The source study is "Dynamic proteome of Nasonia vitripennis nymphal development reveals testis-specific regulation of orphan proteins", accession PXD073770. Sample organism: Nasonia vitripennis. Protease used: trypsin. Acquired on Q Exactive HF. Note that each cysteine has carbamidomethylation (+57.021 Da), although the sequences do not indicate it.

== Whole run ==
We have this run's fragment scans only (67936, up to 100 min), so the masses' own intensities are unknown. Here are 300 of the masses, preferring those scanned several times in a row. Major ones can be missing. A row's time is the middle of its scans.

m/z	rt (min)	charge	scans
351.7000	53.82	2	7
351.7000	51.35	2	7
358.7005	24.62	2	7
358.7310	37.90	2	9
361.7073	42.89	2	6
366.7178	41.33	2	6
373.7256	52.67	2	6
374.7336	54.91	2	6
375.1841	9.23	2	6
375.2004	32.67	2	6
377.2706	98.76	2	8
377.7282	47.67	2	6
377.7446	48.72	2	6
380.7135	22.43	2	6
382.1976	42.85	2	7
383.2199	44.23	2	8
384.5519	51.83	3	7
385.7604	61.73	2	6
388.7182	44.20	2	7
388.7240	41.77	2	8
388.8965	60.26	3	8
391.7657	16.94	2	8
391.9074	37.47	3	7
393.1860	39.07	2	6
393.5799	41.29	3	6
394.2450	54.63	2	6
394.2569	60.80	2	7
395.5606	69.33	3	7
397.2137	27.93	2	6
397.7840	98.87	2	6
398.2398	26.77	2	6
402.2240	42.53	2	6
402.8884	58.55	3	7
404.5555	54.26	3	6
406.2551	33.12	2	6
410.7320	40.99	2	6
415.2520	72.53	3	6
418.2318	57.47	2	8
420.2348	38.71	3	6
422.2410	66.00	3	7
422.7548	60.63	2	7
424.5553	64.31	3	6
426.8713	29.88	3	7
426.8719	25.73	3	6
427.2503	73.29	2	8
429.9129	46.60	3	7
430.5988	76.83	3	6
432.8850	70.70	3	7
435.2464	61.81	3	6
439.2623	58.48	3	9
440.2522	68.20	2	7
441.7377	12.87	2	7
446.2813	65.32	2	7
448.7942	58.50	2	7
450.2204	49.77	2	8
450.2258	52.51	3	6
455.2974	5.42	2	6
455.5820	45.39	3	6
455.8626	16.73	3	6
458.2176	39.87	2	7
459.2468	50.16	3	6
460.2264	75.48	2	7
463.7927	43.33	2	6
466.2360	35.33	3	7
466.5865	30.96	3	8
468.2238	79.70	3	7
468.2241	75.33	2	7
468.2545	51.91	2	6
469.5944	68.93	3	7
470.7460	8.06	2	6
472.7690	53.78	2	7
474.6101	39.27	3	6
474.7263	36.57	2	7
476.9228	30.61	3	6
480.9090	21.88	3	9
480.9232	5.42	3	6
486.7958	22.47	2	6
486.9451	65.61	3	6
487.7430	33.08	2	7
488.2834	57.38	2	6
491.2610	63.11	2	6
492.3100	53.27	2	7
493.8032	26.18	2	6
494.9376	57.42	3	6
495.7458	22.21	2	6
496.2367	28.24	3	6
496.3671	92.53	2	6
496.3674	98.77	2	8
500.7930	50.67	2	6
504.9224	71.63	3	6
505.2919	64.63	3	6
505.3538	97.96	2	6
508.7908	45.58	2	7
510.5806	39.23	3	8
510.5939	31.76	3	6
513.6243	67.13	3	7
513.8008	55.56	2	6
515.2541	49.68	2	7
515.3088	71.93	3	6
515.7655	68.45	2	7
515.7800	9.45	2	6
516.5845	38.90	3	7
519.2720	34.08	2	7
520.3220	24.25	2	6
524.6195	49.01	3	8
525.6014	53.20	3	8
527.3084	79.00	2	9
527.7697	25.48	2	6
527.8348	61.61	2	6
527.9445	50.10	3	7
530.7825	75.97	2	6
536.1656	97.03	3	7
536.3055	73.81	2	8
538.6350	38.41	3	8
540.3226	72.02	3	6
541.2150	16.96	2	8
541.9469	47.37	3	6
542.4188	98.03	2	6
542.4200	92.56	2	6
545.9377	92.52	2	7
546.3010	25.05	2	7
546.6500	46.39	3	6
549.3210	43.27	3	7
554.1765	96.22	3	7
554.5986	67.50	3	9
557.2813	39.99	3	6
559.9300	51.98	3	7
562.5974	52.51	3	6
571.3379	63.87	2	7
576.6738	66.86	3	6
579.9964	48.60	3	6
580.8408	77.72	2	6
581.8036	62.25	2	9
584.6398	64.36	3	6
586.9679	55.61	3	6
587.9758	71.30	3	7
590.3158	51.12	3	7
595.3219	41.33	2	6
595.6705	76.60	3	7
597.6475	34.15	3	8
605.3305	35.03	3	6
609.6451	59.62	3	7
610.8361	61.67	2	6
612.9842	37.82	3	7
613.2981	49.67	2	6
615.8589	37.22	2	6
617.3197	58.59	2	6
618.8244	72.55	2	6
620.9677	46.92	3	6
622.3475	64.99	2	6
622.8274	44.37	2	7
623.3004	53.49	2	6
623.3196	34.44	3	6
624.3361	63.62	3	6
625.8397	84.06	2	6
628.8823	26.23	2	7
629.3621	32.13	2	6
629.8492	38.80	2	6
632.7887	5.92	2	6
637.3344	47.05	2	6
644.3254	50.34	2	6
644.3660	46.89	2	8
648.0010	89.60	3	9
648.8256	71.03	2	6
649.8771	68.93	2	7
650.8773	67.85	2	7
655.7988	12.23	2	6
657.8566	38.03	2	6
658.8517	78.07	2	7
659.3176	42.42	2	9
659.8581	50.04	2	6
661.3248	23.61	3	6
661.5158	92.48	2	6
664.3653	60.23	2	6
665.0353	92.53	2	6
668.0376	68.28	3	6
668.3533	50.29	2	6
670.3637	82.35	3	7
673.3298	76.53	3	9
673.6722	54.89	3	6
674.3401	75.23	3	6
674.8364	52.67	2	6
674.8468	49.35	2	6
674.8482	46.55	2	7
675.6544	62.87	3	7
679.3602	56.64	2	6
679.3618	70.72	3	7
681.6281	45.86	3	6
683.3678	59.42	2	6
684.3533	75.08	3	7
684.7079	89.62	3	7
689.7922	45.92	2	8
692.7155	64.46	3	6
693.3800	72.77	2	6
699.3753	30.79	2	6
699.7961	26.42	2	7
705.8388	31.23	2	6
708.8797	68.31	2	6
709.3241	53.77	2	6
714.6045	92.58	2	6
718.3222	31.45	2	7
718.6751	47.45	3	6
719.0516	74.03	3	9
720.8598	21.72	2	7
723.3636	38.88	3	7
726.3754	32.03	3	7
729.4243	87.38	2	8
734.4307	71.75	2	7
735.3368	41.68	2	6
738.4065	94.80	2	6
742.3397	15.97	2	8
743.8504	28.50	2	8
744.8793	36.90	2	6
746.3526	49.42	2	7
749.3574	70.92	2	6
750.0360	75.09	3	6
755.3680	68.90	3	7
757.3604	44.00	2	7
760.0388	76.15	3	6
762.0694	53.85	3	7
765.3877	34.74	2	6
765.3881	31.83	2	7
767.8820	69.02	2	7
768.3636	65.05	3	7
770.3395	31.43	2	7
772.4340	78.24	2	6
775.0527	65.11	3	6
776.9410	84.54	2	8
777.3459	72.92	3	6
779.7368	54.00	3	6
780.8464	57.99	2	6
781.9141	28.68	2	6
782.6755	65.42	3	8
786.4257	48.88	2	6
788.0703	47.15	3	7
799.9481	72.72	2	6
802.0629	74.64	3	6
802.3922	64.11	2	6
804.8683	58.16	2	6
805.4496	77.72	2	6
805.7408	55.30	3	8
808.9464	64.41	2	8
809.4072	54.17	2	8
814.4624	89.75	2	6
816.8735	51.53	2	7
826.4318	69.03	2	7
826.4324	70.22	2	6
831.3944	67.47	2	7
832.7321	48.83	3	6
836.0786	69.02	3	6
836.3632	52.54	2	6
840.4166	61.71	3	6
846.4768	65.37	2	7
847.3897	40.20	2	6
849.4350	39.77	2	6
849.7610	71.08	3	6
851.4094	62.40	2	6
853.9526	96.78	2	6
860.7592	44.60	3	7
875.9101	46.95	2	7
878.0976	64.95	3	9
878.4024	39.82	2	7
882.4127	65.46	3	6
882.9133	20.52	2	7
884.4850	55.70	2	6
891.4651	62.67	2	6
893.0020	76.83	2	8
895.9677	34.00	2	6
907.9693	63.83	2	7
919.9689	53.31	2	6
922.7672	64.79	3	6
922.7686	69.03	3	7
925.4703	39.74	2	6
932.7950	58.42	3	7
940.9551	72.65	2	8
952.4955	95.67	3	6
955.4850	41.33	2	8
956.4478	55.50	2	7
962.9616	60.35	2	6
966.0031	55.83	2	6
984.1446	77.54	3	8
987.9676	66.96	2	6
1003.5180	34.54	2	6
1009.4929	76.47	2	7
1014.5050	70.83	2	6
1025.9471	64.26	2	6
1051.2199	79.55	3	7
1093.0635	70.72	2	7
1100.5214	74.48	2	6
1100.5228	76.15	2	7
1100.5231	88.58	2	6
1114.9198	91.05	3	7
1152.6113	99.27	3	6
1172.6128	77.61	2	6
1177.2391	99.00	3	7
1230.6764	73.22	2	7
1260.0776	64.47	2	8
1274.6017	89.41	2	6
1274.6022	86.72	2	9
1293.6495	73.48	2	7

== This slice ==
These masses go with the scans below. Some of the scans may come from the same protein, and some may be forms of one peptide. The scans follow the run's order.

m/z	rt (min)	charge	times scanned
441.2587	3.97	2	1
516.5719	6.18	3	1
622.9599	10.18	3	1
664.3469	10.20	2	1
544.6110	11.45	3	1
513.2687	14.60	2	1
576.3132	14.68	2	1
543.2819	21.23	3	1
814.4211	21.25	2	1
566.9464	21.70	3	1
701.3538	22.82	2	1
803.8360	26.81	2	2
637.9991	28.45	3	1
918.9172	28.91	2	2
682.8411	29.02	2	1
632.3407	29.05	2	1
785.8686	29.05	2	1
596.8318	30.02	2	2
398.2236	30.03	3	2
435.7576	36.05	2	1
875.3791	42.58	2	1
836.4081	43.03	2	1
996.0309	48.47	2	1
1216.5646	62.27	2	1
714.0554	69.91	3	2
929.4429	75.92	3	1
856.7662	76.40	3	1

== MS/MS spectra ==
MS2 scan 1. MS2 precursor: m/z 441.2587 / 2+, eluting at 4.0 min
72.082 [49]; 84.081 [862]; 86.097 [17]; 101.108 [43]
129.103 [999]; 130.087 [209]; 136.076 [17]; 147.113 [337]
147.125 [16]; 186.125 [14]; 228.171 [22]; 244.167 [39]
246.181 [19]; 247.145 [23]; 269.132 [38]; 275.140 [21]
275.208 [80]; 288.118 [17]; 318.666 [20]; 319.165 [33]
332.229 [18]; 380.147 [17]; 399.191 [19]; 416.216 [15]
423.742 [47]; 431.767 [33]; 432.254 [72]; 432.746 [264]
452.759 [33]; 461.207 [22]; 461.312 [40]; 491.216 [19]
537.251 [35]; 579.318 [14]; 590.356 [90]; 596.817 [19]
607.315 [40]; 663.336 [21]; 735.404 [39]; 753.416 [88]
Interpreted peaks:
  147.113 y1+ +K
  275.208 y2+ +K
  461.312 y4+ +SV
  590.356 y5+ +E
  753.416 y6+ +Y
  607.315 b5+
  735.404 b6+ +K
  129.103 y1-H2O+
  130.087 y1-NH3+
  275.140 b2-NH3+
  491.216 b4-NH3+
  101.108 a1+
  579.318 a5+
  432.254 parent-H2O++
  432.746 parent-NH3++
  380.147 internal YES
  72.082 imm. V
  84.081 imm. K-NH3
  136.076 imm. Y
Sequence: KYESVKK
How sure: firm, 99%
Source protein: Ig-like domain-containing protein (A0A7M7QQW0)

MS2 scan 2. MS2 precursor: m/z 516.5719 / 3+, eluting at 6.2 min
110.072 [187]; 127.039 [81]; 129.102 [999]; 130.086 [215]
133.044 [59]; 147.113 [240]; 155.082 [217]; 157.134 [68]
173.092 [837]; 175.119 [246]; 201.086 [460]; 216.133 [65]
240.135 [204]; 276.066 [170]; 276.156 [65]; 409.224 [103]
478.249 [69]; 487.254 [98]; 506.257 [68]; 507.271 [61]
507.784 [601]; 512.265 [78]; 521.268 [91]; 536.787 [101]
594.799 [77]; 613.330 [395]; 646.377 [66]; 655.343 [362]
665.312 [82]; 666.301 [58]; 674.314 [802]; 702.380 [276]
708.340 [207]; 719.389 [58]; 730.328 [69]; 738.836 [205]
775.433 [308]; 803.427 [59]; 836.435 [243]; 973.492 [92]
Interpreted peaks:
  147.113 y1+ +K
  276.156 y2+ +E
  478.249 y4+ +TT
  708.340 y6+ +TE
  836.435 y7+ +K
  973.492 y8+ +H
  487.254 y8++
  536.787 y9++ +V
  674.314 y11++ +CD
  738.836 y12++ +E
  201.086 b2+ +AE
  129.102 y1-H2O+
  130.086 y1-NH3+
  665.312 y11-H2O++
  730.328 y12-NH3++
  173.092 a2+
  276.066 internal CD
  110.072 imm. H
  133.044 imm. C(cam)
Sequence: AECDVHKTETTEK
How sure: firm, 99%
Source protein: Ig-like domain-containing protein (A0A7M7QQW0)

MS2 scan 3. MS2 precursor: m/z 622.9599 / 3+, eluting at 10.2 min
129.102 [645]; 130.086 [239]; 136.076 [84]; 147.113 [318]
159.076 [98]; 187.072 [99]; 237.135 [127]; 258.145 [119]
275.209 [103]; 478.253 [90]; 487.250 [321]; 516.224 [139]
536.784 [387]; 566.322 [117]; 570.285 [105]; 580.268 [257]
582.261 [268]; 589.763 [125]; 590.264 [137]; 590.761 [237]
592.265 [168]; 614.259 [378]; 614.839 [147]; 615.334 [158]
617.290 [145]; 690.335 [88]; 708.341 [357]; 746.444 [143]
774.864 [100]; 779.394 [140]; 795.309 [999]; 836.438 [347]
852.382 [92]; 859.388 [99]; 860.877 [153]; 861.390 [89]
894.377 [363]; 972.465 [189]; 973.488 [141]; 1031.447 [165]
Against scan 2, the neutral mass is about 319.16 Da heavier. The peaks in common include that scan's y1+, y4+, y6+, y7+, y8+, y8++ and y9++.
Interpreted peaks:
  147.113 y1+ +K
  478.253 y4+ +TTE
  708.341 y6+ +TE
  836.438 y7+ +K
  973.488 y8+ +H
  487.250 y8++
  536.784 y9++ +V
  795.309 b6+
  894.377 b7+ +V
  1031.447 b8+ +H
  516.224 b8++
  580.268 b9++ +K
  860.877 b14++
  129.102 y1-H2O+
  130.086 y1-NH3+
  258.145 y2-H2O+
  590.264 y5-NH3+
  690.335 y6-H2O+
  617.290 parent-NH3+++
  237.135 internal VH
  136.076 imm. Y
Sequence: YRAECDVHKTETTEK
How sure: good, 90%
Source protein: Ig-like domain-containing protein (A0A7M7QQW0)

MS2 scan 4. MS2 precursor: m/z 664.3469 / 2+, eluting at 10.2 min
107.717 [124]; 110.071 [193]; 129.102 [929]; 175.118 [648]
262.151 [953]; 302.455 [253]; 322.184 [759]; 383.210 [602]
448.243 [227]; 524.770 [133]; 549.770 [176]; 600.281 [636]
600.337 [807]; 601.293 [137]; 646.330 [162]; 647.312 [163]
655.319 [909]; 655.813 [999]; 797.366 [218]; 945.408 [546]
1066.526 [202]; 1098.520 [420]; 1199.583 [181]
Interpreted peaks:
  175.118 y1+ +R
  262.151 y2+ +S
  797.366 y6+
  1098.520 y9+ +STL
  549.770 y9++
  1199.583 y10+ +T
  1066.526 b9+
  524.770 b9-H2O++
Sequence: KTSTLYEKDSR
How sure: good, 95%
Source protein: Ig-like domain-containing protein (A0A7M7QQW0)

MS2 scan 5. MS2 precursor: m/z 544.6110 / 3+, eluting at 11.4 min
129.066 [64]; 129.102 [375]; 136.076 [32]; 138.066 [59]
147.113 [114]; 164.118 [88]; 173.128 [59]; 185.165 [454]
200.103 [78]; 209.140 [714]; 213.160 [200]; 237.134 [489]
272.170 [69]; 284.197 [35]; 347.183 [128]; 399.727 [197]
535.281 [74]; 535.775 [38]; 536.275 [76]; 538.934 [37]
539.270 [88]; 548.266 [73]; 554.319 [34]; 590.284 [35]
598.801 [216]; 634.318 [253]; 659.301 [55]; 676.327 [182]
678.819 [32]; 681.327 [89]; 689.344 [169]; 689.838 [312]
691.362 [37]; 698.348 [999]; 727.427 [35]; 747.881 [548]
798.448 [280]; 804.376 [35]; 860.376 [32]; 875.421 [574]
Interpreted peaks:
  272.170 y2+ +PR
  689.344 y5+ +TCR
  598.801 y10++
  634.318 y11++ +A
  698.348 y12++ +Q
  747.881 y13++ +V
  237.134 b2+ +HV
  590.284 y10-NH3++
  689.838 y12-NH3++
  347.183 b3-H2O+
  209.140 a2+
  538.934 parent-NH3+++
  200.103 internal QA
Sequence: HVQAPVSSHTCRPR
How sure: good, 90%
Source protein: Ig-like domain-containing protein (A0A7M7QQW0)

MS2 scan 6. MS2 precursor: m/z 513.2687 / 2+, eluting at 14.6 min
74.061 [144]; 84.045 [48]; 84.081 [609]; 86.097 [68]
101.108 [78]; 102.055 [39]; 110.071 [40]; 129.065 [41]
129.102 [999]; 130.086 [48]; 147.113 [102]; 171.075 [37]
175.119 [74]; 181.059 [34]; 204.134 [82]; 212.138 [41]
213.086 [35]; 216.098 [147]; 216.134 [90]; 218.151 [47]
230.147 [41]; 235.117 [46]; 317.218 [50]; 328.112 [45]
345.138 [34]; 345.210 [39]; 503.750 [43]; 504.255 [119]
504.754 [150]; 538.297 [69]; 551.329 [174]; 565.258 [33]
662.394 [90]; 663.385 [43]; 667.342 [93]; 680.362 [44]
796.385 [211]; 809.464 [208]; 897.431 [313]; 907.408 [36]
Interpreted peaks:
  175.119 y1+ +R
  538.297 y4+ +YIS
  667.342 y5+ +E
  796.385 y6+ +E
  897.431 y7+ +T
  230.147 b2+ +KT
  212.138 b2-H2O+
  101.108 a1+
  504.754 parent-NH3++
  74.061 imm. T
  84.045 imm. E-H2O
  84.081 imm. K-NH3
  86.097 imm. L/I
  102.055 imm. E
Sequence: KTEEYISR
How sure: firm, 99%
Source protein: Ig-like domain-containing protein (A0A7M7QQW0)

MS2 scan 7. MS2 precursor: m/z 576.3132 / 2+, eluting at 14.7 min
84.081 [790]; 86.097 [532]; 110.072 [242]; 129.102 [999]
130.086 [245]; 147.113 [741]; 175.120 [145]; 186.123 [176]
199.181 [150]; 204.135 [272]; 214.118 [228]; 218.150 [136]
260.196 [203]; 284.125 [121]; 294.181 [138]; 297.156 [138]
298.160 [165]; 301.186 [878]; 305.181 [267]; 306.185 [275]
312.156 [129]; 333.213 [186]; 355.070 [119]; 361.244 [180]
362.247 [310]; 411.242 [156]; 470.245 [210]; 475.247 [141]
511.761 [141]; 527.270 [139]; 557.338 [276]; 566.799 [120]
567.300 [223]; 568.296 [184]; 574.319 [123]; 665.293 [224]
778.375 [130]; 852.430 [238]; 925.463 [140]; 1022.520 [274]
Interpreted peaks:
  147.113 y1+ +K
  574.319 y6+
  925.463 y9+ +SYT
  1022.520 y10+ +P
  511.761 y10++
  129.102 y1-H2O+
  130.086 y1-NH3+
  566.799 parent-H2O++
  567.300 parent-NH3++
  84.081 imm. K-NH3
Sequence: KPSYTPSSGVK via the M+1 peak
How sure: good, 85%
Other possibilities: anything else (speculative, 15%)
Source protein: Ig-like domain-containing protein (A0A7M7QQW0)

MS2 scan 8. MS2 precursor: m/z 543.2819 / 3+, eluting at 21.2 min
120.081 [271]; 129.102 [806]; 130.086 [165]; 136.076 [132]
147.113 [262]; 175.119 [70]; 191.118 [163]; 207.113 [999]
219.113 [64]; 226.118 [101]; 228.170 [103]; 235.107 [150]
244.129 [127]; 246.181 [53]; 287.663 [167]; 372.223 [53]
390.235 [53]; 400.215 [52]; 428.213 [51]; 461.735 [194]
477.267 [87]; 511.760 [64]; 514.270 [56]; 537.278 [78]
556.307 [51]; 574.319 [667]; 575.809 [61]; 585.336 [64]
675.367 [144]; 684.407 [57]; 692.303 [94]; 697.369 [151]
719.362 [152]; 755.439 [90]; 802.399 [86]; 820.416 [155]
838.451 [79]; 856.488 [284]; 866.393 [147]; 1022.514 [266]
Interpreted peaks:
  147.113 y1+ +K
  246.181 y2+ +V
  390.235 y4+ +SG
  477.267 y5+ +S
  574.319 y6+ +P
  287.663 y6++
  675.367 y7+ +T
  1022.514 y10+ +PSY
  511.760 y10++
  575.809 y11++ +K
  697.369 y13++ +DK
  514.270 y14+++ +F
  235.107 b2+ +SF
  129.102 y1-H2O+
  130.086 y1-NH3+
  228.170 y2-H2O+
  372.223 y4-H2O+
  556.307 y6-H2O+
  820.416 y8-H2O+
  207.113 a2+
  537.278 parent-H2O+++
  244.129 internal DK
  428.213 internal PSSGV
  120.081 imm. F
  136.076 imm. Y
Sequence: SFDKKPSYTPSSGVK
How sure: firm, 99%
Source protein: Ig-like domain-containing protein (A0A7M7QQW0)

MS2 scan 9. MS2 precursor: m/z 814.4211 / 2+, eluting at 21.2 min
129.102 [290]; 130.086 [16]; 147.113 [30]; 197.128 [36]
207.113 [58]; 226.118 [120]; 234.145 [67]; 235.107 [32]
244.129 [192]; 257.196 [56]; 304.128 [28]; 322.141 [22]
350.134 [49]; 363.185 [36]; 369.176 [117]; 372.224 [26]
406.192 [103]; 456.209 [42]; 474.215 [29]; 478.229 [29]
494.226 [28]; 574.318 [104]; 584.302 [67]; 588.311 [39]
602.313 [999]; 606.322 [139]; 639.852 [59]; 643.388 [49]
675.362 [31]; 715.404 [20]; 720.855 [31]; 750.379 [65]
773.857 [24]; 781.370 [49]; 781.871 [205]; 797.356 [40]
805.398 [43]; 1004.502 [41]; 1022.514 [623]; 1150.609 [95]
Same neutral mass as scan 8, at another charge and at about the same time. Shared peaks include that scan's b2+, y1+, y6+, y7+ and y10+.
Interpreted peaks:
  147.113 y1+ +K
  574.318 y6+
  675.362 y7+ +T
  1022.514 y10+ +PSY
  1150.609 y11+ +K
  639.852 y12++ +K
  235.107 b2+ +SF
  350.134 b3+ +D
  478.229 b4+ +K
  606.322 b5+ +K
  129.102 y1-H2O+
  130.086 y1-NH3+
  372.224 y4-H2O+
  1004.502 y10-H2O+
  588.311 b5-H2O+
  207.113 a2+
  322.141 a3+
  226.118 internal SGV-H2O
  244.129 internal SGV
Sequence: SFDKKPSYTPSSGVK
How sure: firm, 99%
Source protein: Ig-like domain-containing protein (A0A7M7QQW0)

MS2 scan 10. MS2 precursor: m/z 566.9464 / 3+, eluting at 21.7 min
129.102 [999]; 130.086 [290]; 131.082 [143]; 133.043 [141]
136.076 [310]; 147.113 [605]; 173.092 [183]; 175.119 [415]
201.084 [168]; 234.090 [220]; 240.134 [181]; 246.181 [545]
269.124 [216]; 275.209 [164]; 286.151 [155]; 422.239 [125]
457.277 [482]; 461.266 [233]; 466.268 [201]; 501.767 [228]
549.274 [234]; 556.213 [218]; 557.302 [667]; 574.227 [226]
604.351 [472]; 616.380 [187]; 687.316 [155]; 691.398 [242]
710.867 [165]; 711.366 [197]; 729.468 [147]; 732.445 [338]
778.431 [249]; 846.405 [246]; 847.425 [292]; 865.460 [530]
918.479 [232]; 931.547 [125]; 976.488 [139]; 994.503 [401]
Interpreted peaks:
  147.113 y1+ +K
  275.209 y2+ +K
  691.398 y6+
  778.431 y7+ +S
  865.460 y8+ +S
  994.503 y9+ +E
  129.102 y1-H2O+
  130.086 y1-NH3+
  976.488 y9-H2O+
  710.867 y13-NH3++
  574.227 b5-H2O+
  687.316 b6-H2O+
  133.043 a1+
  234.090 a2+
  711.366 y13-NH3++ iso1
Sequence: CTQTTIESSSSLEKK
How sure: good, 90%
Source protein: Ig-like domain-containing protein (A0A7M7QQW0)

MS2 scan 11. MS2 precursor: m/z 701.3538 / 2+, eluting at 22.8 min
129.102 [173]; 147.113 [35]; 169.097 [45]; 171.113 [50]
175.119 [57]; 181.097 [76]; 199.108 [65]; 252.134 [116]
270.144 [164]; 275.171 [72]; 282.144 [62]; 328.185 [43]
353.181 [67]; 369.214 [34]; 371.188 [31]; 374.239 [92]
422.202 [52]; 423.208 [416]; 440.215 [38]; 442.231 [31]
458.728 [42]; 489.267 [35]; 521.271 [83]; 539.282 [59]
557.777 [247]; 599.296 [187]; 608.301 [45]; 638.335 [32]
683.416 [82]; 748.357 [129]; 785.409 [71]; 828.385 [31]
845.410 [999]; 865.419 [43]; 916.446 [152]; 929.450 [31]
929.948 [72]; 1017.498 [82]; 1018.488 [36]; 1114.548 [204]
Interpreted peaks:
  175.119 y1+ +R
  748.357 y7+
  845.410 y8+ +P
  423.208 y8++
  916.446 y9+ +A
  458.728 y9++
  1017.498 y10+ +T
  1114.548 y11+ +P
  557.777 y11++
  608.301 y12++ +T
  828.385 y8-NH3+
  599.296 y12-H2O++
  169.097 b2-H2O+
  270.144 b3-H2O+
  539.282 b6-H2O+
  171.113 internal TP-CO
  181.097 internal TP-H2O
  199.108 internal TP
Sequence: VSTPTAPPTSSSNR
How sure: firm, 99%
Source protein: Ig-like domain-containing protein (A0A7M7QQW0)

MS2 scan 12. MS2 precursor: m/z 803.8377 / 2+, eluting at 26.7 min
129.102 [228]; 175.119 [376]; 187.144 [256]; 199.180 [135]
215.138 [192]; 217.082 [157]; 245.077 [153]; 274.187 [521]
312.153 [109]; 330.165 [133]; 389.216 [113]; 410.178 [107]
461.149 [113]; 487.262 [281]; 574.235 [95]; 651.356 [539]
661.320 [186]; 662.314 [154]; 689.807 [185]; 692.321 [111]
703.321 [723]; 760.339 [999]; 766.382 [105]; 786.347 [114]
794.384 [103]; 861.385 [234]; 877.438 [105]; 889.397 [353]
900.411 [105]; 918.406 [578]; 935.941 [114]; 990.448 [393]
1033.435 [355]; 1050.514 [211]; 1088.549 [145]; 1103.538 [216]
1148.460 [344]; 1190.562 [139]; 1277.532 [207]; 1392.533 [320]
Interpreted peaks:
  175.119 y1+ +R
  274.187 y2+ +V
  389.216 y3+ +D
  703.321 y6+ +PGC
  760.339 y7+ +G
  861.385 y8+ +T
  918.406 y9+ +G
  1033.435 y10+ +D
  1148.460 y11+ +D
  1392.533 y13+ +DE
  215.138 b2+ +LT
  330.165 b3+ +D
  574.235 b5+ +ED
  312.153 b3-H2O+
  187.144 a2+
  217.082 internal TD
  245.077 internal DE
  461.149 internal TDED
Sequence: LTDEDDGTGPGCDVR
How sure: firm, 99%
Source protein: Ig-like domain-containing protein (A0A7M7QQW0)

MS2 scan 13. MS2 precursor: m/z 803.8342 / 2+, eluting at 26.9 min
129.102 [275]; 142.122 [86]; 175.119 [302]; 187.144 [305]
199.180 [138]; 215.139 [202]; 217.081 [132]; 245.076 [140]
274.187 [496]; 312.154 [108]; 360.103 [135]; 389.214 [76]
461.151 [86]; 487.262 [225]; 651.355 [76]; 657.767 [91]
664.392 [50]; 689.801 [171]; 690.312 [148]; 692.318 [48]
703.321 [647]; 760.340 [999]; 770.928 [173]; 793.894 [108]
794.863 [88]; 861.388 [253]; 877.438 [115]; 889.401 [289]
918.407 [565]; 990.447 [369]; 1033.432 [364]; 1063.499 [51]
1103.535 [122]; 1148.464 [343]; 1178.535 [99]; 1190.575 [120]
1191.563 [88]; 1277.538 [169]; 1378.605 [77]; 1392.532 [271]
Same precursor as scan 12 and at about the same time. Shared peaks include that scan's y3+, y6+, y7+, y8+, y9+, y10+, y11+ and y13+.
Interpreted peaks:
  175.119 y1+ +R
  274.187 y2+ +V
  389.214 y3+ +D
  703.321 y6+ +PGC
  760.340 y7+ +G
  861.388 y8+ +T
  918.407 y9+ +G
  1033.432 y10+ +D
  1148.464 y11+ +D
  1392.532 y13+ +DE
  215.139 b2+ +LT
  312.154 b3-H2O+
  187.144 a2+
  217.081 internal TD
  245.076 internal DE
  360.103 internal DED
  461.151 internal TDED
Sequence: LTDEDDGTGPGCDVR
How sure: firm, 99%
Source protein: Ig-like domain-containing protein (A0A7M7QQW0)

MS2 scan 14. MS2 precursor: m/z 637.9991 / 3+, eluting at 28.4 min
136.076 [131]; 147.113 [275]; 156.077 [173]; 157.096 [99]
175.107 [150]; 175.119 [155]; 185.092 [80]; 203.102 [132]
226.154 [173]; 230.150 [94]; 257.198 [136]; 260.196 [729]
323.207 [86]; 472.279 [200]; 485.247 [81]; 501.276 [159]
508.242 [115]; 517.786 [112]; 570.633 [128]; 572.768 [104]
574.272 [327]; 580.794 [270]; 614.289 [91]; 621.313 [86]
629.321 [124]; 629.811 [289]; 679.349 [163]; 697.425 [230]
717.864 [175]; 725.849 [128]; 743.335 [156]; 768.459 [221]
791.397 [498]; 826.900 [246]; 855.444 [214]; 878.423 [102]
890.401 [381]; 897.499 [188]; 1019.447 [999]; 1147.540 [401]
Interpreted peaks:
  147.113 y1+ +K
  260.196 y2+ +I
  472.279 y4+ +PD
  697.425 y6+ +PK
  768.459 y7+ +A
  897.499 y8+ +E
  517.786 y9++ +H
  717.864 y13++
  791.397 y14++ +F
  855.444 y15++ +K
  570.633 y15+++
  203.102 b2+ +TT
  878.423 b8+
  508.242 b9++ +H
  572.768 b10++ +E
  826.900 b15++
  185.092 b2-H2O+
  157.096 b3-H2O++
  175.107 a2+
  226.154 internal PK
  230.150 internal TK
  323.207 internal PKP
Sequence: TTKFEEAAHEAPKPDIK
How sure: firm, 99%
Source protein: Ig-like domain-containing protein (A0A7M7QQW0)
Likely also present: KKEFEEFYR (2+, m/z 638.33): y1+ 175.119, b2+ 257.198, y3+ 485.247, y4+ 614.289, y5+ 743.335, y6+ 890.401, y7+ 1019.447, y8+ 1147.540

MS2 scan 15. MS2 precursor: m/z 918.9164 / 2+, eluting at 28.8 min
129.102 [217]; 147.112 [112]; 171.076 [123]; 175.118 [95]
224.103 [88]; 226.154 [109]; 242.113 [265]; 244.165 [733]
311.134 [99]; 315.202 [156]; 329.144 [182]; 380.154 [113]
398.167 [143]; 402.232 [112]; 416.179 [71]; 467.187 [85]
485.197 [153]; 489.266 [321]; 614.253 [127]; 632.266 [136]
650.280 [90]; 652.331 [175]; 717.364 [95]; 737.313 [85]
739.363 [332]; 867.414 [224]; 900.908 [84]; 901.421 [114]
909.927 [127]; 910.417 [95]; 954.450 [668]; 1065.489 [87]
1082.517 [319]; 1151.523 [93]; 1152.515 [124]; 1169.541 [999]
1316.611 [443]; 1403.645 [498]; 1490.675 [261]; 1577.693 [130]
Interpreted peaks:
  147.112 y1+ +K
  244.165 y2+ +P
  315.202 y3+ +A
  402.232 y4+ +S
  489.266 y5+ +S
  652.331 y6+ +Y
  739.363 y7+ +S
  867.414 y8+ +Q
  954.450 y9+ +S
  1082.517 y10+ +Q
  1169.541 y11+ +S
  1316.611 y12+ +F
  1403.645 y13+ +S
  1490.675 y14+ +S
  1577.693 y15+ +S
  129.102 y1-H2O+
  226.154 y2-H2O+
  1065.489 y10-NH3+
  1151.523 y11-H2O+
  1152.515 y11-NH3+
  242.113 b3-H2O+
  329.144 b4-H2O+
  416.179 b5-H2O+
  650.280 b7-H2O+
  737.313 b8-H2O+
Sequence: GTTSSSFSQSQSYSSAPK
How sure: firm, 99%
Source protein: Ig-like domain-containing protein (A0A7M7QQW0)

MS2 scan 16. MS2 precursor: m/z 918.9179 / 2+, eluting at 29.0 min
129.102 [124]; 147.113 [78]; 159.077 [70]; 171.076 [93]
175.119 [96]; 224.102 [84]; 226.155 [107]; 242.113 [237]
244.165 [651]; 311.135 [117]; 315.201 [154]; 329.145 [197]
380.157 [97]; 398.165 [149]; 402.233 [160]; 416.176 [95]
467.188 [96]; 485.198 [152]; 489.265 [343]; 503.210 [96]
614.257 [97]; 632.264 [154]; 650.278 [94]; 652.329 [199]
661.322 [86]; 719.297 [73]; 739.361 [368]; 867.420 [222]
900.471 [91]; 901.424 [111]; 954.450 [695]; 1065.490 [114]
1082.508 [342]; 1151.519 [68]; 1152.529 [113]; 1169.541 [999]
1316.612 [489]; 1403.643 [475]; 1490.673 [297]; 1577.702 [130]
Same precursor as scan 15 and at about the same time. The peaks in common include that scan's y8+, y9+, y10+, y11+, y12+, y13+, y14+ and y15+.
Interpreted peaks:
  147.113 y1+ +K
  244.165 y2+ +P
  315.201 y3+ +A
  402.233 y4+ +S
  489.265 y5+ +S
  652.329 y6+ +Y
  739.361 y7+ +S
  867.420 y8+ +Q
  954.450 y9+ +S
  1082.508 y10+ +Q
  1169.541 y11+ +S
  1316.612 y12+ +F
  1403.643 y13+ +S
  1490.673 y14+ +S
  1577.702 y15+ +S
  159.077 b2+ +GT
  129.102 y1-H2O+
  226.155 y2-H2O+
  1065.490 y10-NH3+
  242.113 b3-H2O+
  329.145 b4-H2O+
  416.176 b5-H2O+
  503.210 b6-H2O+
  650.278 b7-H2O+
Sequence: GTTSSSFSQSQSYSSAPK
How sure: firm, 99%
Source protein: Ig-like domain-containing protein (A0A7M7QQW0)

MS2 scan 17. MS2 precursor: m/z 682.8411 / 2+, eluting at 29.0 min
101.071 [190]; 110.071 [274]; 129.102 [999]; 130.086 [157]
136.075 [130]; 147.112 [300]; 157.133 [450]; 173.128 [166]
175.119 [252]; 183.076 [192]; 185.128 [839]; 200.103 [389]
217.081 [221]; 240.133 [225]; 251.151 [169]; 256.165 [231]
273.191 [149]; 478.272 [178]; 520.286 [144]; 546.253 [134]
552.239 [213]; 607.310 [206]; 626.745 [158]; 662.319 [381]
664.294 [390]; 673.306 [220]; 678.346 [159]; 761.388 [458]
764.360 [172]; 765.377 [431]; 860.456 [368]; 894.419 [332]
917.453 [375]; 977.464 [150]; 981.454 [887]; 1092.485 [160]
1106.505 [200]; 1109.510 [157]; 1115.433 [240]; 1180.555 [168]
Interpreted peaks:
  147.112 y1+ +K
  478.272 y4+ +AM[+15.9949]L
  607.310 y5+ +E
  678.346 y6+ +A
  765.377 y7+ +S
  894.419 y8+ +E
  981.454 y9+ +S
  1109.510 y10+ +Q
  1180.555 y11+ +A
  185.128 b2+ +LA
  256.165 b3+ +A
  129.102 y1-H2O+
  130.086 y1-NH3+
  917.453 y9-CH4SO+
  1092.485 y10-NH3+
  546.253 y10-H2O++
  157.133 a2+
  200.103 internal AQ
  217.081 internal SE
  101.071 imm. Q
Sequence: LAAQSESAEAM[+15.9949]LK
How sure: firm, 99%
Source protein: Ig-like domain-containing protein (A0A7M7QQW0)
Likely also present: EKENVEDTFPR (2+, m/z 682.33): y1+ 175.119, y4+ 520.286, y6+ 764.360, y8+ 977.464, y9+ 1106.505

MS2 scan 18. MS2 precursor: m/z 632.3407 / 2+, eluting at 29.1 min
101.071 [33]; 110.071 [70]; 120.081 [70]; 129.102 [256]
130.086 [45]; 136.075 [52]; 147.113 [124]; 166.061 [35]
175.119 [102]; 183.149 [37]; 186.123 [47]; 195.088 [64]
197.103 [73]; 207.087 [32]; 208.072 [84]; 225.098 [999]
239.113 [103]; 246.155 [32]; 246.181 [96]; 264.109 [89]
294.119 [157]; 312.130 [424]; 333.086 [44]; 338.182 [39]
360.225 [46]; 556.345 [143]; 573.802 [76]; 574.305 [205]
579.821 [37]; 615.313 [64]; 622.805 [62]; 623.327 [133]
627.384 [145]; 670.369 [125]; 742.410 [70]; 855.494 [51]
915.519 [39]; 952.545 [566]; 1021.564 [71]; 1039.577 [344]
Interpreted peaks:
  147.113 y1+ +K
  246.181 y2+ +V
  360.225 y4+ +GG
  556.345 y6+ +PV
  627.384 y7+ +A
  742.410 y8+ +D
  855.494 y9+ +I
  952.545 y10+ +P
  1039.577 y11+ +S
  225.098 b2+ +SH
  312.130 b3+ +S
  129.102 y1-H2O+
  130.086 y1-NH3+
  1021.564 y11-H2O+
  579.821 y12-H2O++
  207.087 b2-H2O+
  294.119 b3-H2O+
  197.103 a2+
  623.327 parent-H2O++
  110.071 imm. H
Sequence: SHSPIDAPVGGVK
How sure: firm, 99%
Source protein: Ig-like domain-containing protein (A0A7M7QQW0)

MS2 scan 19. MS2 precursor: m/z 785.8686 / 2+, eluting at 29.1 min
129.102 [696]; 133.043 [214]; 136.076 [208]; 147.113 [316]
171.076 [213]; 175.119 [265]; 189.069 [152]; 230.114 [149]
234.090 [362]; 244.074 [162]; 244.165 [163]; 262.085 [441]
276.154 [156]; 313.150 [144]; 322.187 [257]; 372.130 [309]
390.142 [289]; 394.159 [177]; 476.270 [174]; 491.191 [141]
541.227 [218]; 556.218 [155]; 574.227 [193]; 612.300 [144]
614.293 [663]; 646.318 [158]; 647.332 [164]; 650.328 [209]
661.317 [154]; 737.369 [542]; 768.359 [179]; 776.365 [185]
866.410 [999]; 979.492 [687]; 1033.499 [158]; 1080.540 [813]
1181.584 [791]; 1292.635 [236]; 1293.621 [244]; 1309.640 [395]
Compared with scan 10, the neutral mass is about 128.09 Da lighter. Shared peaks include scan 10's y1+. Moved by the same mass: scan 10's y7+ to 650.328 (y6+ here), y8+ to 737.369 (y7+ here), y9+ to 866.410 (y8+ here).
Interpreted peaks:
  147.113 y1+ +K
  276.154 y2+ +E
  476.270 y4+ +SL
  650.328 y6+ +SS
  737.369 y7+ +S
  866.410 y8+ +E
  979.492 y9+ +I
  1080.540 y10+ +T
  1181.584 y11+ +T
  1309.640 y12+ +Q
  262.085 b2+ +CT
  390.142 b3+ +Q
  491.191 b4+ +T
  129.102 y1-H2O+
  1292.635 y12-NH3+
  646.318 y12-H2O++
  244.074 b2-H2O+
  372.130 b3-H2O+
  574.227 b5-H2O+
  133.043 a1+
  234.090 a2+
  230.114 internal TQ
Sequence: CTQTTIESSSSLEK
How sure: firm, 99%
Source protein: Ig-like domain-containing protein (A0A7M7QQW0)

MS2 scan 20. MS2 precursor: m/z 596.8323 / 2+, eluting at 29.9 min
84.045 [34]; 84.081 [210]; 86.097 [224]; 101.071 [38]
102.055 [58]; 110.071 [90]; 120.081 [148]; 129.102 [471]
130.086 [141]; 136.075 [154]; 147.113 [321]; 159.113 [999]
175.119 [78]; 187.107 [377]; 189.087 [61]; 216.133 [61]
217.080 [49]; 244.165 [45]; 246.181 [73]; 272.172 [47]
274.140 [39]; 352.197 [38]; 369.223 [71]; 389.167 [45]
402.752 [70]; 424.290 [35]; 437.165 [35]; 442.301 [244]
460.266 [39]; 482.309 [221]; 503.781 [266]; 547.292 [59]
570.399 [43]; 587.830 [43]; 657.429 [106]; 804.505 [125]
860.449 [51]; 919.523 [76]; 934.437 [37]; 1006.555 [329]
Interpreted peaks:
  147.113 y1+ +K
  246.181 y2+ +V
  442.301 y4+ +PV
  570.399 y5+ +K
  657.429 y6+ +S
  804.505 y7+ +F
  402.752 y7++
  919.523 y8+ +D
  460.266 y8++
  1006.555 y9+ +S
  503.781 y9++
  187.107 b2+ +SV
  274.140 b3+ +S
  389.167 b4+ +D
  129.102 y1-H2O+
  130.086 y1-NH3+
  424.290 y4-H2O+
  159.113 a2+
  587.830 parent-H2O++
  216.133 internal SK
  437.165 internal SDFS
  84.081 imm. K-NH3
  120.081 imm. F
Sequence: SVSDFSKPVVK
How sure: firm, 99%
Source protein: Ig-like domain-containing protein (A0A7M7QQW0)

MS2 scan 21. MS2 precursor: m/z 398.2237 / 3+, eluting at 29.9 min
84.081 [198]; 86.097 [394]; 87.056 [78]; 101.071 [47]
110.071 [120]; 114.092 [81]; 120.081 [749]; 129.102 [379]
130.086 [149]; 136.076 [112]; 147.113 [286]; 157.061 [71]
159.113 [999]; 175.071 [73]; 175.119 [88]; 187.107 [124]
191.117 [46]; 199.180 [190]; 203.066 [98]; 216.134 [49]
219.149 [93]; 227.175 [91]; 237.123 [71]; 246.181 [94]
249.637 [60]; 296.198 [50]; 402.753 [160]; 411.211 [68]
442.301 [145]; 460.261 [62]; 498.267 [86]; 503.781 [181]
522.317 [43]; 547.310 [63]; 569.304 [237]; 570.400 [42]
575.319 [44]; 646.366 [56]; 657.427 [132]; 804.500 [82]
Same neutral mass as scan 20, in a different charge state and at about the same time. The peaks in common include scan 20's y2+, y4+, y5+, y6+, y7+, y7++, y8++ and y9++.
Interpreted peaks:
  147.113 y1+ +K
  246.181 y2+ +V
  442.301 y4+ +PV
  570.400 y5+ +K
  657.427 y6+ +S
  804.500 y7+ +F
  402.753 y7++
  460.261 y8++ +D
  503.781 y9++ +S
  187.107 b2+ +SV
  129.102 y1-H2O+
  130.086 y1-NH3+
  159.113 a2+
  175.071 internal SD-CO
  203.066 internal SD
  216.134 internal SK
  296.198 internal PVV
  84.081 imm. K-NH3
  120.081 imm. F
Sequence: SVSDFSKPVVK
How sure: firm, 99%
Source protein: Ig-like domain-containing protein (A0A7M7QQW0)

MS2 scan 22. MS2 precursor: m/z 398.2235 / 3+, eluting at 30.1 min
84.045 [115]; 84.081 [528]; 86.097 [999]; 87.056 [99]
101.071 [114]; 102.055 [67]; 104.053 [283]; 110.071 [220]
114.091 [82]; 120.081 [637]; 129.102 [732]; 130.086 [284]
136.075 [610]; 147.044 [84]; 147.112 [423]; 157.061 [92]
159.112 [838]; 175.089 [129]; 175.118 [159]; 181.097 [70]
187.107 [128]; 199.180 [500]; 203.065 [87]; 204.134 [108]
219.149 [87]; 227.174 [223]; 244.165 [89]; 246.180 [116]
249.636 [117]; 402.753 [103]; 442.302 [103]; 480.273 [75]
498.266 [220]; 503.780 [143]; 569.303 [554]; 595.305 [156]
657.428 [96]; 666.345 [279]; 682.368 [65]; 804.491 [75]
Same precursor as scan 21 and at about the same time. The peaks in common include scan 21's b2+, y1+, y2+, y4+, y6+, y7+, y7++ and y9++.
Interpreted peaks:
  147.112 y1+ +K
  246.180 y2+ +V
  442.302 y4+ +PV
  657.428 y6+ +SK
  804.491 y7+ +F
  402.753 y7++
  503.780 y9++ +SD
  187.107 b2+ +SV
  129.102 y1-H2O+
  130.086 y1-NH3+
  159.112 a2+
  84.081 imm. K-NH3
  120.081 imm. F
Sequence: SVSDFSKPVVK
How sure: firm, 99%
Source protein: Ig-like domain-containing protein (A0A7M7QQW0)

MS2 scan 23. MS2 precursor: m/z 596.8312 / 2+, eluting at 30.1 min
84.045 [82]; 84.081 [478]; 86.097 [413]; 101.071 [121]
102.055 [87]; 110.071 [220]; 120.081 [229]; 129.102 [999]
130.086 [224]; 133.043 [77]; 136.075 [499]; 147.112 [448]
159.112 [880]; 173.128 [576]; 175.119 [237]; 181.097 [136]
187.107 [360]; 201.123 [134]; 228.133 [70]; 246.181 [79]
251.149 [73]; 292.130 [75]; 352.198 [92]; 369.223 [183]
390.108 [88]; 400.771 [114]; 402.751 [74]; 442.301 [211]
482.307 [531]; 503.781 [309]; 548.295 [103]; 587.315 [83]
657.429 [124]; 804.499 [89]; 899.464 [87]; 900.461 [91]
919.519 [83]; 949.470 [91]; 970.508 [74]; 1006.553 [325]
Same neutral mass as scan 22, at another charge and at about the same time. Shared peaks include that scan's b2+, y1+, y2+, y4+, y6+, y7+, y7++ and y9++.
Interpreted peaks:
  147.112 y1+ +K
  246.181 y2+ +V
  442.301 y4+ +PV
  657.429 y6+ +SK
  804.499 y7+ +F
  402.751 y7++
  919.519 y8+ +D
  1006.553 y9+ +S
  503.781 y9++
  187.107 b2+ +SV
  129.102 y1-H2O+
  130.086 y1-NH3+
  159.112 a2+
  84.081 imm. K-NH3
  120.081 imm. F
Sequence: SVSDFSKPVVK
How sure: firm, 99%
Source protein: Ig-like domain-containing protein (A0A7M7QQW0)

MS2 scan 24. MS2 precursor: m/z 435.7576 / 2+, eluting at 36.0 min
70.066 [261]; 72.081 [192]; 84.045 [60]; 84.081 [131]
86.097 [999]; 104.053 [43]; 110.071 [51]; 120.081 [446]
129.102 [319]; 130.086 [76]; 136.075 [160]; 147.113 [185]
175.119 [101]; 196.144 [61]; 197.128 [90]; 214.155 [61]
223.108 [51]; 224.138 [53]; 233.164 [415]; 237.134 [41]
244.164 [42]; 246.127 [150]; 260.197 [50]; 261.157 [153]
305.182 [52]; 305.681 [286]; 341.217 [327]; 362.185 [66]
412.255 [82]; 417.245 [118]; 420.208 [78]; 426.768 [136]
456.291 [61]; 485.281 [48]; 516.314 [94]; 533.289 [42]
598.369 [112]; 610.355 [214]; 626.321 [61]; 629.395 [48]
Interpreted peaks:
  147.113 y1+ +K
  244.164 y2+ +P
  341.217 y3+ +P
  412.255 y4+ +A
  610.355 y6+ +PT
  305.681 y6++
  261.157 b2+ +IF
  129.102 y1-H2O+
  130.086 y1-NH3+
  233.164 a2+
  70.066 imm. P
  84.081 imm. K-NH3
  86.097 imm. L/I
  120.081 imm. F
Sequence: IFPTAPPK
How sure: firm, 99%
Source protein: Ig-like domain-containing protein (A0A7M7QQW0)

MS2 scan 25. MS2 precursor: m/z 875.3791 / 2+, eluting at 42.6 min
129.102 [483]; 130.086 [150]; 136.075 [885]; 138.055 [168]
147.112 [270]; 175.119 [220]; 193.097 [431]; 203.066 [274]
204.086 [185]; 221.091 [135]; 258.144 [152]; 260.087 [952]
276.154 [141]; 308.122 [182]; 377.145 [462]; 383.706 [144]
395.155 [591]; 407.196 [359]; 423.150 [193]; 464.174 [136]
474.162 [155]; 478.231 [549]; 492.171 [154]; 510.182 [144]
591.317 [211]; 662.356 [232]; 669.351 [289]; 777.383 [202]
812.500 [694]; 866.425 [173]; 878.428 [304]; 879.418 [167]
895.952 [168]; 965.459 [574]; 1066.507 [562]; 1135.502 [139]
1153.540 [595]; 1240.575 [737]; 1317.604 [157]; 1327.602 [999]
Interpreted peaks:
  147.112 y1+ +K
  276.154 y2+ +E
  407.196 y3+ +M
  478.231 y4+ +A
  591.317 y5+ +L
  662.356 y6+ +A
  777.383 y7+ +D
  878.428 y8+ +T
  965.459 y9+ +S
  1066.507 y10+ +T
  1153.540 y11+ +S
  1240.575 y12+ +S
  1327.602 y13+ +S
  203.066 b2+ +SD
  260.087 b3+ +G
  423.150 b4+ +Y
  510.182 b5+ +S
  129.102 y1-H2O+
  130.086 y1-NH3+
  258.144 y2-H2O+
  492.171 b5-H2O+
  395.155 a4+
  193.097 internal GY-CO
  221.091 internal GY
  308.122 internal GYS
  136.075 imm. Y
Sequence: SDGYSSSTSTDALAMEK
How sure: firm, 99%
Source protein: Ig-like domain-containing protein (A0A7M7QQW0)

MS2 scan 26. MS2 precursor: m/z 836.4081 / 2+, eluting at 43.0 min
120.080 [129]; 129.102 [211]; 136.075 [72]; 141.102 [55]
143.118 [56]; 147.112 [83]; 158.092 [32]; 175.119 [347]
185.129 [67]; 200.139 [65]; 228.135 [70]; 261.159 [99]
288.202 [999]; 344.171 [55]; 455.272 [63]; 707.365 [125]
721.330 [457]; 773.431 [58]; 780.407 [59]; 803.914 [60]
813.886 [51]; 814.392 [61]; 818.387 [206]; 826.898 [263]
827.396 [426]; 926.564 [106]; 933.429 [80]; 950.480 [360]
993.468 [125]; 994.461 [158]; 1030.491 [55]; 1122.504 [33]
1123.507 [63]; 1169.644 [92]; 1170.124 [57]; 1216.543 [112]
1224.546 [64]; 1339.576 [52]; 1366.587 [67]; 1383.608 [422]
Interpreted peaks:
  175.119 y1+ +R
  288.202 y2+ +L
  721.330 y6+
  1216.543 y10+
  228.135 b2+ +QV
  455.272 b4+ +AR
  950.480 b8+
  1383.608 b12+
  158.092 y1-NH3+
  1366.587 b12-NH3+
  200.139 a2+
  826.898 parent-H2O++
  827.396 parent-NH3++
Sequence: QVARPWPDGTCDLR via the M+1 peak
How sure: good, 85%
Other possibilities: anything else (speculative, 15%)
Source protein: Ig-like domain-containing protein (A0A7M7QQW0)

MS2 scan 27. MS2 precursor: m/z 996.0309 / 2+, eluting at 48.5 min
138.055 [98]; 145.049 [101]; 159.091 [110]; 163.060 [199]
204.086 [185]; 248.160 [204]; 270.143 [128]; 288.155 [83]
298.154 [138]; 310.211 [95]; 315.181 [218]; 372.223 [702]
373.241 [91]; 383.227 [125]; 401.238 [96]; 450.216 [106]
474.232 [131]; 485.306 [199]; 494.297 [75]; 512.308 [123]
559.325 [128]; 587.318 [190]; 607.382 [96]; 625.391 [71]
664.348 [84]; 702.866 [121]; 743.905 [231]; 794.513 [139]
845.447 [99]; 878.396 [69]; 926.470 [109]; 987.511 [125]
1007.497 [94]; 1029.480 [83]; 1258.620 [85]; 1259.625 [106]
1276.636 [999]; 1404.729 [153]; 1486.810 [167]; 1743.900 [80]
Interpreted peaks:
  248.160 y2+ +TK
  450.216 y4+ +SD
  664.348 y6+ +TL
  1276.636 y12+
  1404.729 y13+ +K
  702.866 y13++
  288.155 b3+ +ISS
  401.238 b4+ +L
  587.318 b5+ +W
  1743.900 b16+
  1258.620 y12-H2O+
  270.143 b3-H2O+
  383.227 b4-H2O+
  373.241 a4+
  559.325 a5+
  987.511 parent-NH3++
  315.181 internal WK
  474.232 internal SSLW
  159.091 imm. W
  1259.625 y12-H2O+ iso1
Sequence: ISSLWKPQTSAQTLSDTK
How sure: good, 90%
Source protein: Ig-like domain-containing protein (A0A7M7QQW0)

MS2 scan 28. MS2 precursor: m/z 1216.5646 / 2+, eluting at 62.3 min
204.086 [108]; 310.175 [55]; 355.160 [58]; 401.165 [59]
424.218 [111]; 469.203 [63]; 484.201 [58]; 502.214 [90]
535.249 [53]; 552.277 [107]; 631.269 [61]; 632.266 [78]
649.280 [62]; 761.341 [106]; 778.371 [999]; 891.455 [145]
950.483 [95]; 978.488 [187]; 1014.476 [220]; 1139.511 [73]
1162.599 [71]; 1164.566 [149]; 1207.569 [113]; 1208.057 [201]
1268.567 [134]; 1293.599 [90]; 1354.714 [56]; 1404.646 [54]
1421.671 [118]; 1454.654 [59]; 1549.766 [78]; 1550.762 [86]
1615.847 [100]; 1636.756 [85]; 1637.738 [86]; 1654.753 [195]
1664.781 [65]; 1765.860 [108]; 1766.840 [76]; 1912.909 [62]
Interpreted peaks:
  310.175 y2+ +YK
  424.218 y3+ +N
  552.277 y4+ +Q
  778.371 y6+ +PE
  891.455 y7+ +L
  978.488 y8+ +S
  1164.566 y9+ +W
  1293.599 y10+ +E
  1421.671 y11+ +Q
  1549.766 y12+ +K
  1664.781 y13+ +D
  1765.860 y14+ +T
  1912.909 y15+ +F
  1139.511 b10+
  1268.567 b11+ +E
  1454.654 b12+ +W
  1654.753 b14+ +SL
  535.249 y4-NH3+
  761.341 y6-NH3+
  1404.646 y11-NH3+
  401.165 b4-H2O+
  502.214 b5-H2O+
  649.280 b6-H2O+
  1636.756 b14-H2O+
  1637.738 b14-NH3+
  1207.569 parent-H2O++
  1208.057 parent-NH3++
  355.160 internal PEQ
  469.203 internal PEQN
  632.266 internal PEQNY
  1550.762 y12+ iso1
Sequence: DTTTTFTDKQEWSLPEQNYK
How sure: firm, 99%
Source protein: Ig-like domain-containing protein (A0A7M7QQW0)

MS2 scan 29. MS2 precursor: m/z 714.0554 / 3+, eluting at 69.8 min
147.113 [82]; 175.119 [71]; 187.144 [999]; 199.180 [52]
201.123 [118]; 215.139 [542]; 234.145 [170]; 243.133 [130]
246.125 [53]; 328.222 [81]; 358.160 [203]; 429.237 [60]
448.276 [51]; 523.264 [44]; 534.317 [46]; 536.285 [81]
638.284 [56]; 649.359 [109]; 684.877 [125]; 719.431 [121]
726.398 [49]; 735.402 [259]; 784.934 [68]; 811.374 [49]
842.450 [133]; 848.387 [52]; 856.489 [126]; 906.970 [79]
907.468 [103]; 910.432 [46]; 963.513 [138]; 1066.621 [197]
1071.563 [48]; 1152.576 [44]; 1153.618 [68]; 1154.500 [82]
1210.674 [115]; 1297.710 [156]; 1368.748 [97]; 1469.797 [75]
Interpreted peaks:
  147.113 y1+ +K
  234.145 y2+ +S
  448.276 y4+ +TI
  719.431 y7+ +GTL
  856.489 y8+ +H
  1066.621 y10+ +PI
  1210.674 y12+ +GS
  1297.710 y13+ +S
  649.359 y13++
  1368.748 y14+ +A
  684.877 y14++
  1469.797 y15+ +T
  735.402 y15++
  784.934 y16++ +V
  842.450 y17++ +D
  906.970 y18++ +E
  963.513 y19++ +L
  215.139 b2+ +TI
  328.222 b3+ +L
  726.398 y15-H2O++
  187.144 a2+
  201.123 internal VT
  243.133 internal LE
  358.160 internal LED
  907.468 y18++ iso1
Sequence: TILEDVTASGSPIHGTLTISK
How sure: firm, 99%
Source protein: Ig-like domain-containing protein (A0A7M7QQW0)

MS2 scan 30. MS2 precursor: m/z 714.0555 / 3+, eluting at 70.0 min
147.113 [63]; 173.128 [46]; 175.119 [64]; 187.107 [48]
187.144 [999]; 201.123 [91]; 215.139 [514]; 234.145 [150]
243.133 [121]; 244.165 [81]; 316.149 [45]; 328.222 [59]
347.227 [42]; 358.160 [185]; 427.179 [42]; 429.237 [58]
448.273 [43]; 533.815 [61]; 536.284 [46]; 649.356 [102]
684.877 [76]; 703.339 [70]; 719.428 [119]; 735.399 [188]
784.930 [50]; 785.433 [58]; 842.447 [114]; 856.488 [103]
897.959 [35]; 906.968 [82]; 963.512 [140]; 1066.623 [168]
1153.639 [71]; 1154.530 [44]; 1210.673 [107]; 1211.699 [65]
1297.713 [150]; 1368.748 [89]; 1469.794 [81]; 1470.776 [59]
The same precursor as scan 29 and at about the same time. Shared peaks include that scan's y14+, y14++, y15+, y15++, y16++, y17++, y18++ and y19++.
Interpreted peaks:
  147.113 y1+ +K
  234.145 y2+ +S
  347.227 y3+ +I
  448.273 y4+ +T
  719.428 y7+ +GTL
  856.488 y8+ +H
  1066.623 y10+ +PI
  533.815 y10++
  1210.673 y12+ +GS
  1297.713 y13+ +S
  649.356 y13++
  1368.748 y14+ +A
  684.877 y14++
  1469.794 y15+ +T
  735.399 y15++
  784.930 y16++ +V
  842.447 y17++ +D
  906.968 y18++ +E
  963.512 y19++ +L
  215.139 b2+ +TI
  328.222 b3+ +L
  897.959 y18-H2O++
  187.144 a2+
  173.128 internal VT-CO
  201.123 internal VT
  243.133 internal LE
  316.149 internal DVT
  358.160 internal LED
  785.433 y16++ iso1
Sequence: TILEDVTASGSPIHGTLTISK
How sure: firm, 99%
Source protein: Ig-like domain-containing protein (A0A7M7QQW0)

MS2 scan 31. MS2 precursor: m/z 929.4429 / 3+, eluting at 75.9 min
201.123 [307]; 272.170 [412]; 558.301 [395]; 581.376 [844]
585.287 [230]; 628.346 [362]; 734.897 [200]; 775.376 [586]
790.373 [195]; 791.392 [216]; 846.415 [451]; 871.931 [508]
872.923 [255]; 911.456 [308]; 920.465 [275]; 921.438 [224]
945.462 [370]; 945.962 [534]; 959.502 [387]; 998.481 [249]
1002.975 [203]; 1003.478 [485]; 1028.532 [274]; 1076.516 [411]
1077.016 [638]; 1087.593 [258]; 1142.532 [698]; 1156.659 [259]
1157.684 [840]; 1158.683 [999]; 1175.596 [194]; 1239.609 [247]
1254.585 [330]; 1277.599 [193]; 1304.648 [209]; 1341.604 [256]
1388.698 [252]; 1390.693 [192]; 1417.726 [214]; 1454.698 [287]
Interpreted peaks:
  775.376 y6+
  846.415 y7+ +A
  959.502 y8+ +L
  1087.593 y9+ +K
  871.931 y14++
  945.462 y15++ +F
  1002.975 y16++ +D
  1076.516 y17++ +F
  945.962 y15++ iso1
  1003.478 y16++ iso1
  1077.016 y17++ iso1
Sequence: GIDNTMFDFPYEEHKLAPLECTR via the M+3 peak
How sure: good, 85%
Other possibilities: GIDN[+0.9840]TMFDFPYEEHKLAPLECTR via the M+2 peak (speculative, 5%)
Deamidation and a 13C precursor both add about 1 Da.
Source protein: Ig-like domain-containing protein (A0A7M7QQW0)

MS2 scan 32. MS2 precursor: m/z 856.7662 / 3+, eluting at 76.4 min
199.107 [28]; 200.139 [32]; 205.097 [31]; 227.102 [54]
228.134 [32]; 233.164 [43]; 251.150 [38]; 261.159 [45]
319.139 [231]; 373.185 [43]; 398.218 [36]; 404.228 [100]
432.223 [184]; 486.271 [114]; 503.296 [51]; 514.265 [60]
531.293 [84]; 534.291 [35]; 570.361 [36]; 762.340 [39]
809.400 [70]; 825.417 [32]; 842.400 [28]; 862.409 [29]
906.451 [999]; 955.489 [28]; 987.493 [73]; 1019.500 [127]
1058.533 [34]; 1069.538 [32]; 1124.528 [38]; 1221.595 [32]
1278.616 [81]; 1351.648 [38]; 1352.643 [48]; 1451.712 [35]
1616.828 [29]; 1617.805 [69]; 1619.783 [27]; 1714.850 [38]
Interpreted peaks:
  762.340 y6+
  987.493 y8+ +PK
  1058.533 y9+ +A
  1221.595 y10+ +Y
  1278.616 y11+ +G
  1617.805 y14+ +PEI
  809.400 y14++
  1714.850 y15+ +P
  906.451 y16++ +P
  1019.500 y18++ +PE
  205.097 b2+ +GF
  319.139 b3+ +N
  432.223 b4+ +L
  531.293 b5+ +V
  514.265 b5-NH3+
  404.228 a4+
  503.296 a5+
  199.107 internal PE-CO
  200.139 internal NL-CO
  227.102 internal PE
  228.134 internal NL
  534.291 internal PPPEI
Sequence: GFNLVPEPPPEIGYAPKPEEMTR
How sure: firm, 99%
Source protein: Ig-like domain-containing protein (A0A7M7QQW0)

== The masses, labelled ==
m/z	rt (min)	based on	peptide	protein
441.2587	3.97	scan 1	KYESVKK	Ig-like domain-containing protein (A0A7M7QQW0)
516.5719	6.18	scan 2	AECDVHKTETTEK	Ig-like domain-containing protein (A0A7M7QQW0)
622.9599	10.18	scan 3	YRAECDVHKTETTEK	Ig-like domain-containing protein (A0A7M7QQW0)
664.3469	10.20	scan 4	KTSTLYEKDSR	Ig-like domain-containing protein (A0A7M7QQW0)
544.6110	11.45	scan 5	HVQAPVSSHTCRPR	Ig-like domain-containing protein (A0A7M7QQW0)
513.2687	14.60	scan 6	KTEEYISR	Ig-like domain-containing protein (A0A7M7QQW0)
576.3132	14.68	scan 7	KPSYTPSSGVK via the M+1 peak	Ig-like domain-containing protein (A0A7M7QQW0)
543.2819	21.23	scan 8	SFDKKPSYTPSSGVK	Ig-like domain-containing protein (A0A7M7QQW0)
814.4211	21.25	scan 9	SFDKKPSYTPSSGVK	Ig-like domain-containing protein (A0A7M7QQW0)
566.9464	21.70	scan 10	CTQTTIESSSSLEKK	Ig-like domain-containing protein (A0A7M7QQW0)
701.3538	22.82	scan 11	VSTPTAPPTSSSNR	Ig-like domain-containing protein (A0A7M7QQW0)
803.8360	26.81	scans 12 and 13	LTDEDDGTGPGCDVR	Ig-like domain-containing protein (A0A7M7QQW0)
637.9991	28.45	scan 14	TTKFEEAAHEAPKPDIK	Ig-like domain-containing protein (A0A7M7QQW0)
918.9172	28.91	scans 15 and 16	GTTSSSFSQSQSYSSAPK	Ig-like domain-containing protein (A0A7M7QQW0)
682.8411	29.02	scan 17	LAAQSESAEAM[+15.9949]LK	Ig-like domain-containing protein (A0A7M7QQW0)
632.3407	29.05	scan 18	SHSPIDAPVGGVK	Ig-like domain-containing protein (A0A7M7QQW0)
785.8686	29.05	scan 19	CTQTTIESSSSLEK	Ig-like domain-containing protein (A0A7M7QQW0)
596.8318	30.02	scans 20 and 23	SVSDFSKPVVK	Ig-like domain-containing protein (A0A7M7QQW0)
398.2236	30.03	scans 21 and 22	SVSDFSKPVVK	Ig-like domain-containing protein (A0A7M7QQW0)
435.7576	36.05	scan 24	IFPTAPPK	Ig-like domain-containing protein (A0A7M7QQW0)
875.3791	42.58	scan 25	SDGYSSSTSTDALAMEK	Ig-like domain-containing protein (A0A7M7QQW0)
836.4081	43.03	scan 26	QVARPWPDGTCDLR via the M+1 peak	Ig-like domain-containing protein (A0A7M7QQW0)
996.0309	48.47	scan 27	ISSLWKPQTSAQTLSDTK	Ig-like domain-containing protein (A0A7M7QQW0)
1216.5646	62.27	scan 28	DTTTTFTDKQEWSLPEQNYK	Ig-like domain-containing protein (A0A7M7QQW0)
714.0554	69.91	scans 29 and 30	TILEDVTASGSPIHGTLTISK	Ig-like domain-containing protein (A0A7M7QQW0)
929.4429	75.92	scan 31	GIDNTMFDFPYEEHKLAPLECTR via the M+3 peak	Ig-like domain-containing protein (A0A7M7QQW0)
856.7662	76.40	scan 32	GFNLVPEPPPEIGYAPKPEEMTR	Ig-like domain-containing protein (A0A7M7QQW0)

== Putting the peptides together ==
- Scans 1, 2, 3, 4, 5, 6, 7, 8, 9, 10, 11, 12, 13, 14, 15, 16, 17, 18, 19, 20, 21, 22, 23, 24, 25, 26, 27, 28, 29, 30, 31 and 32: 25 peptides of Ig-like domain-containing protein (A0A7M7QQW0). These scans cover residues 3529-3543, 3554-3570, 3592-3671, 3690-3710, 3735-3751, 3771-3790, 3808-3822, 3873-3908, 3915-3925, 3972-3986, 3996-4003, 4007-4020, 4048-4061, 4099-4109, 4205-4222 and 4280-4297 of its 4914 residues.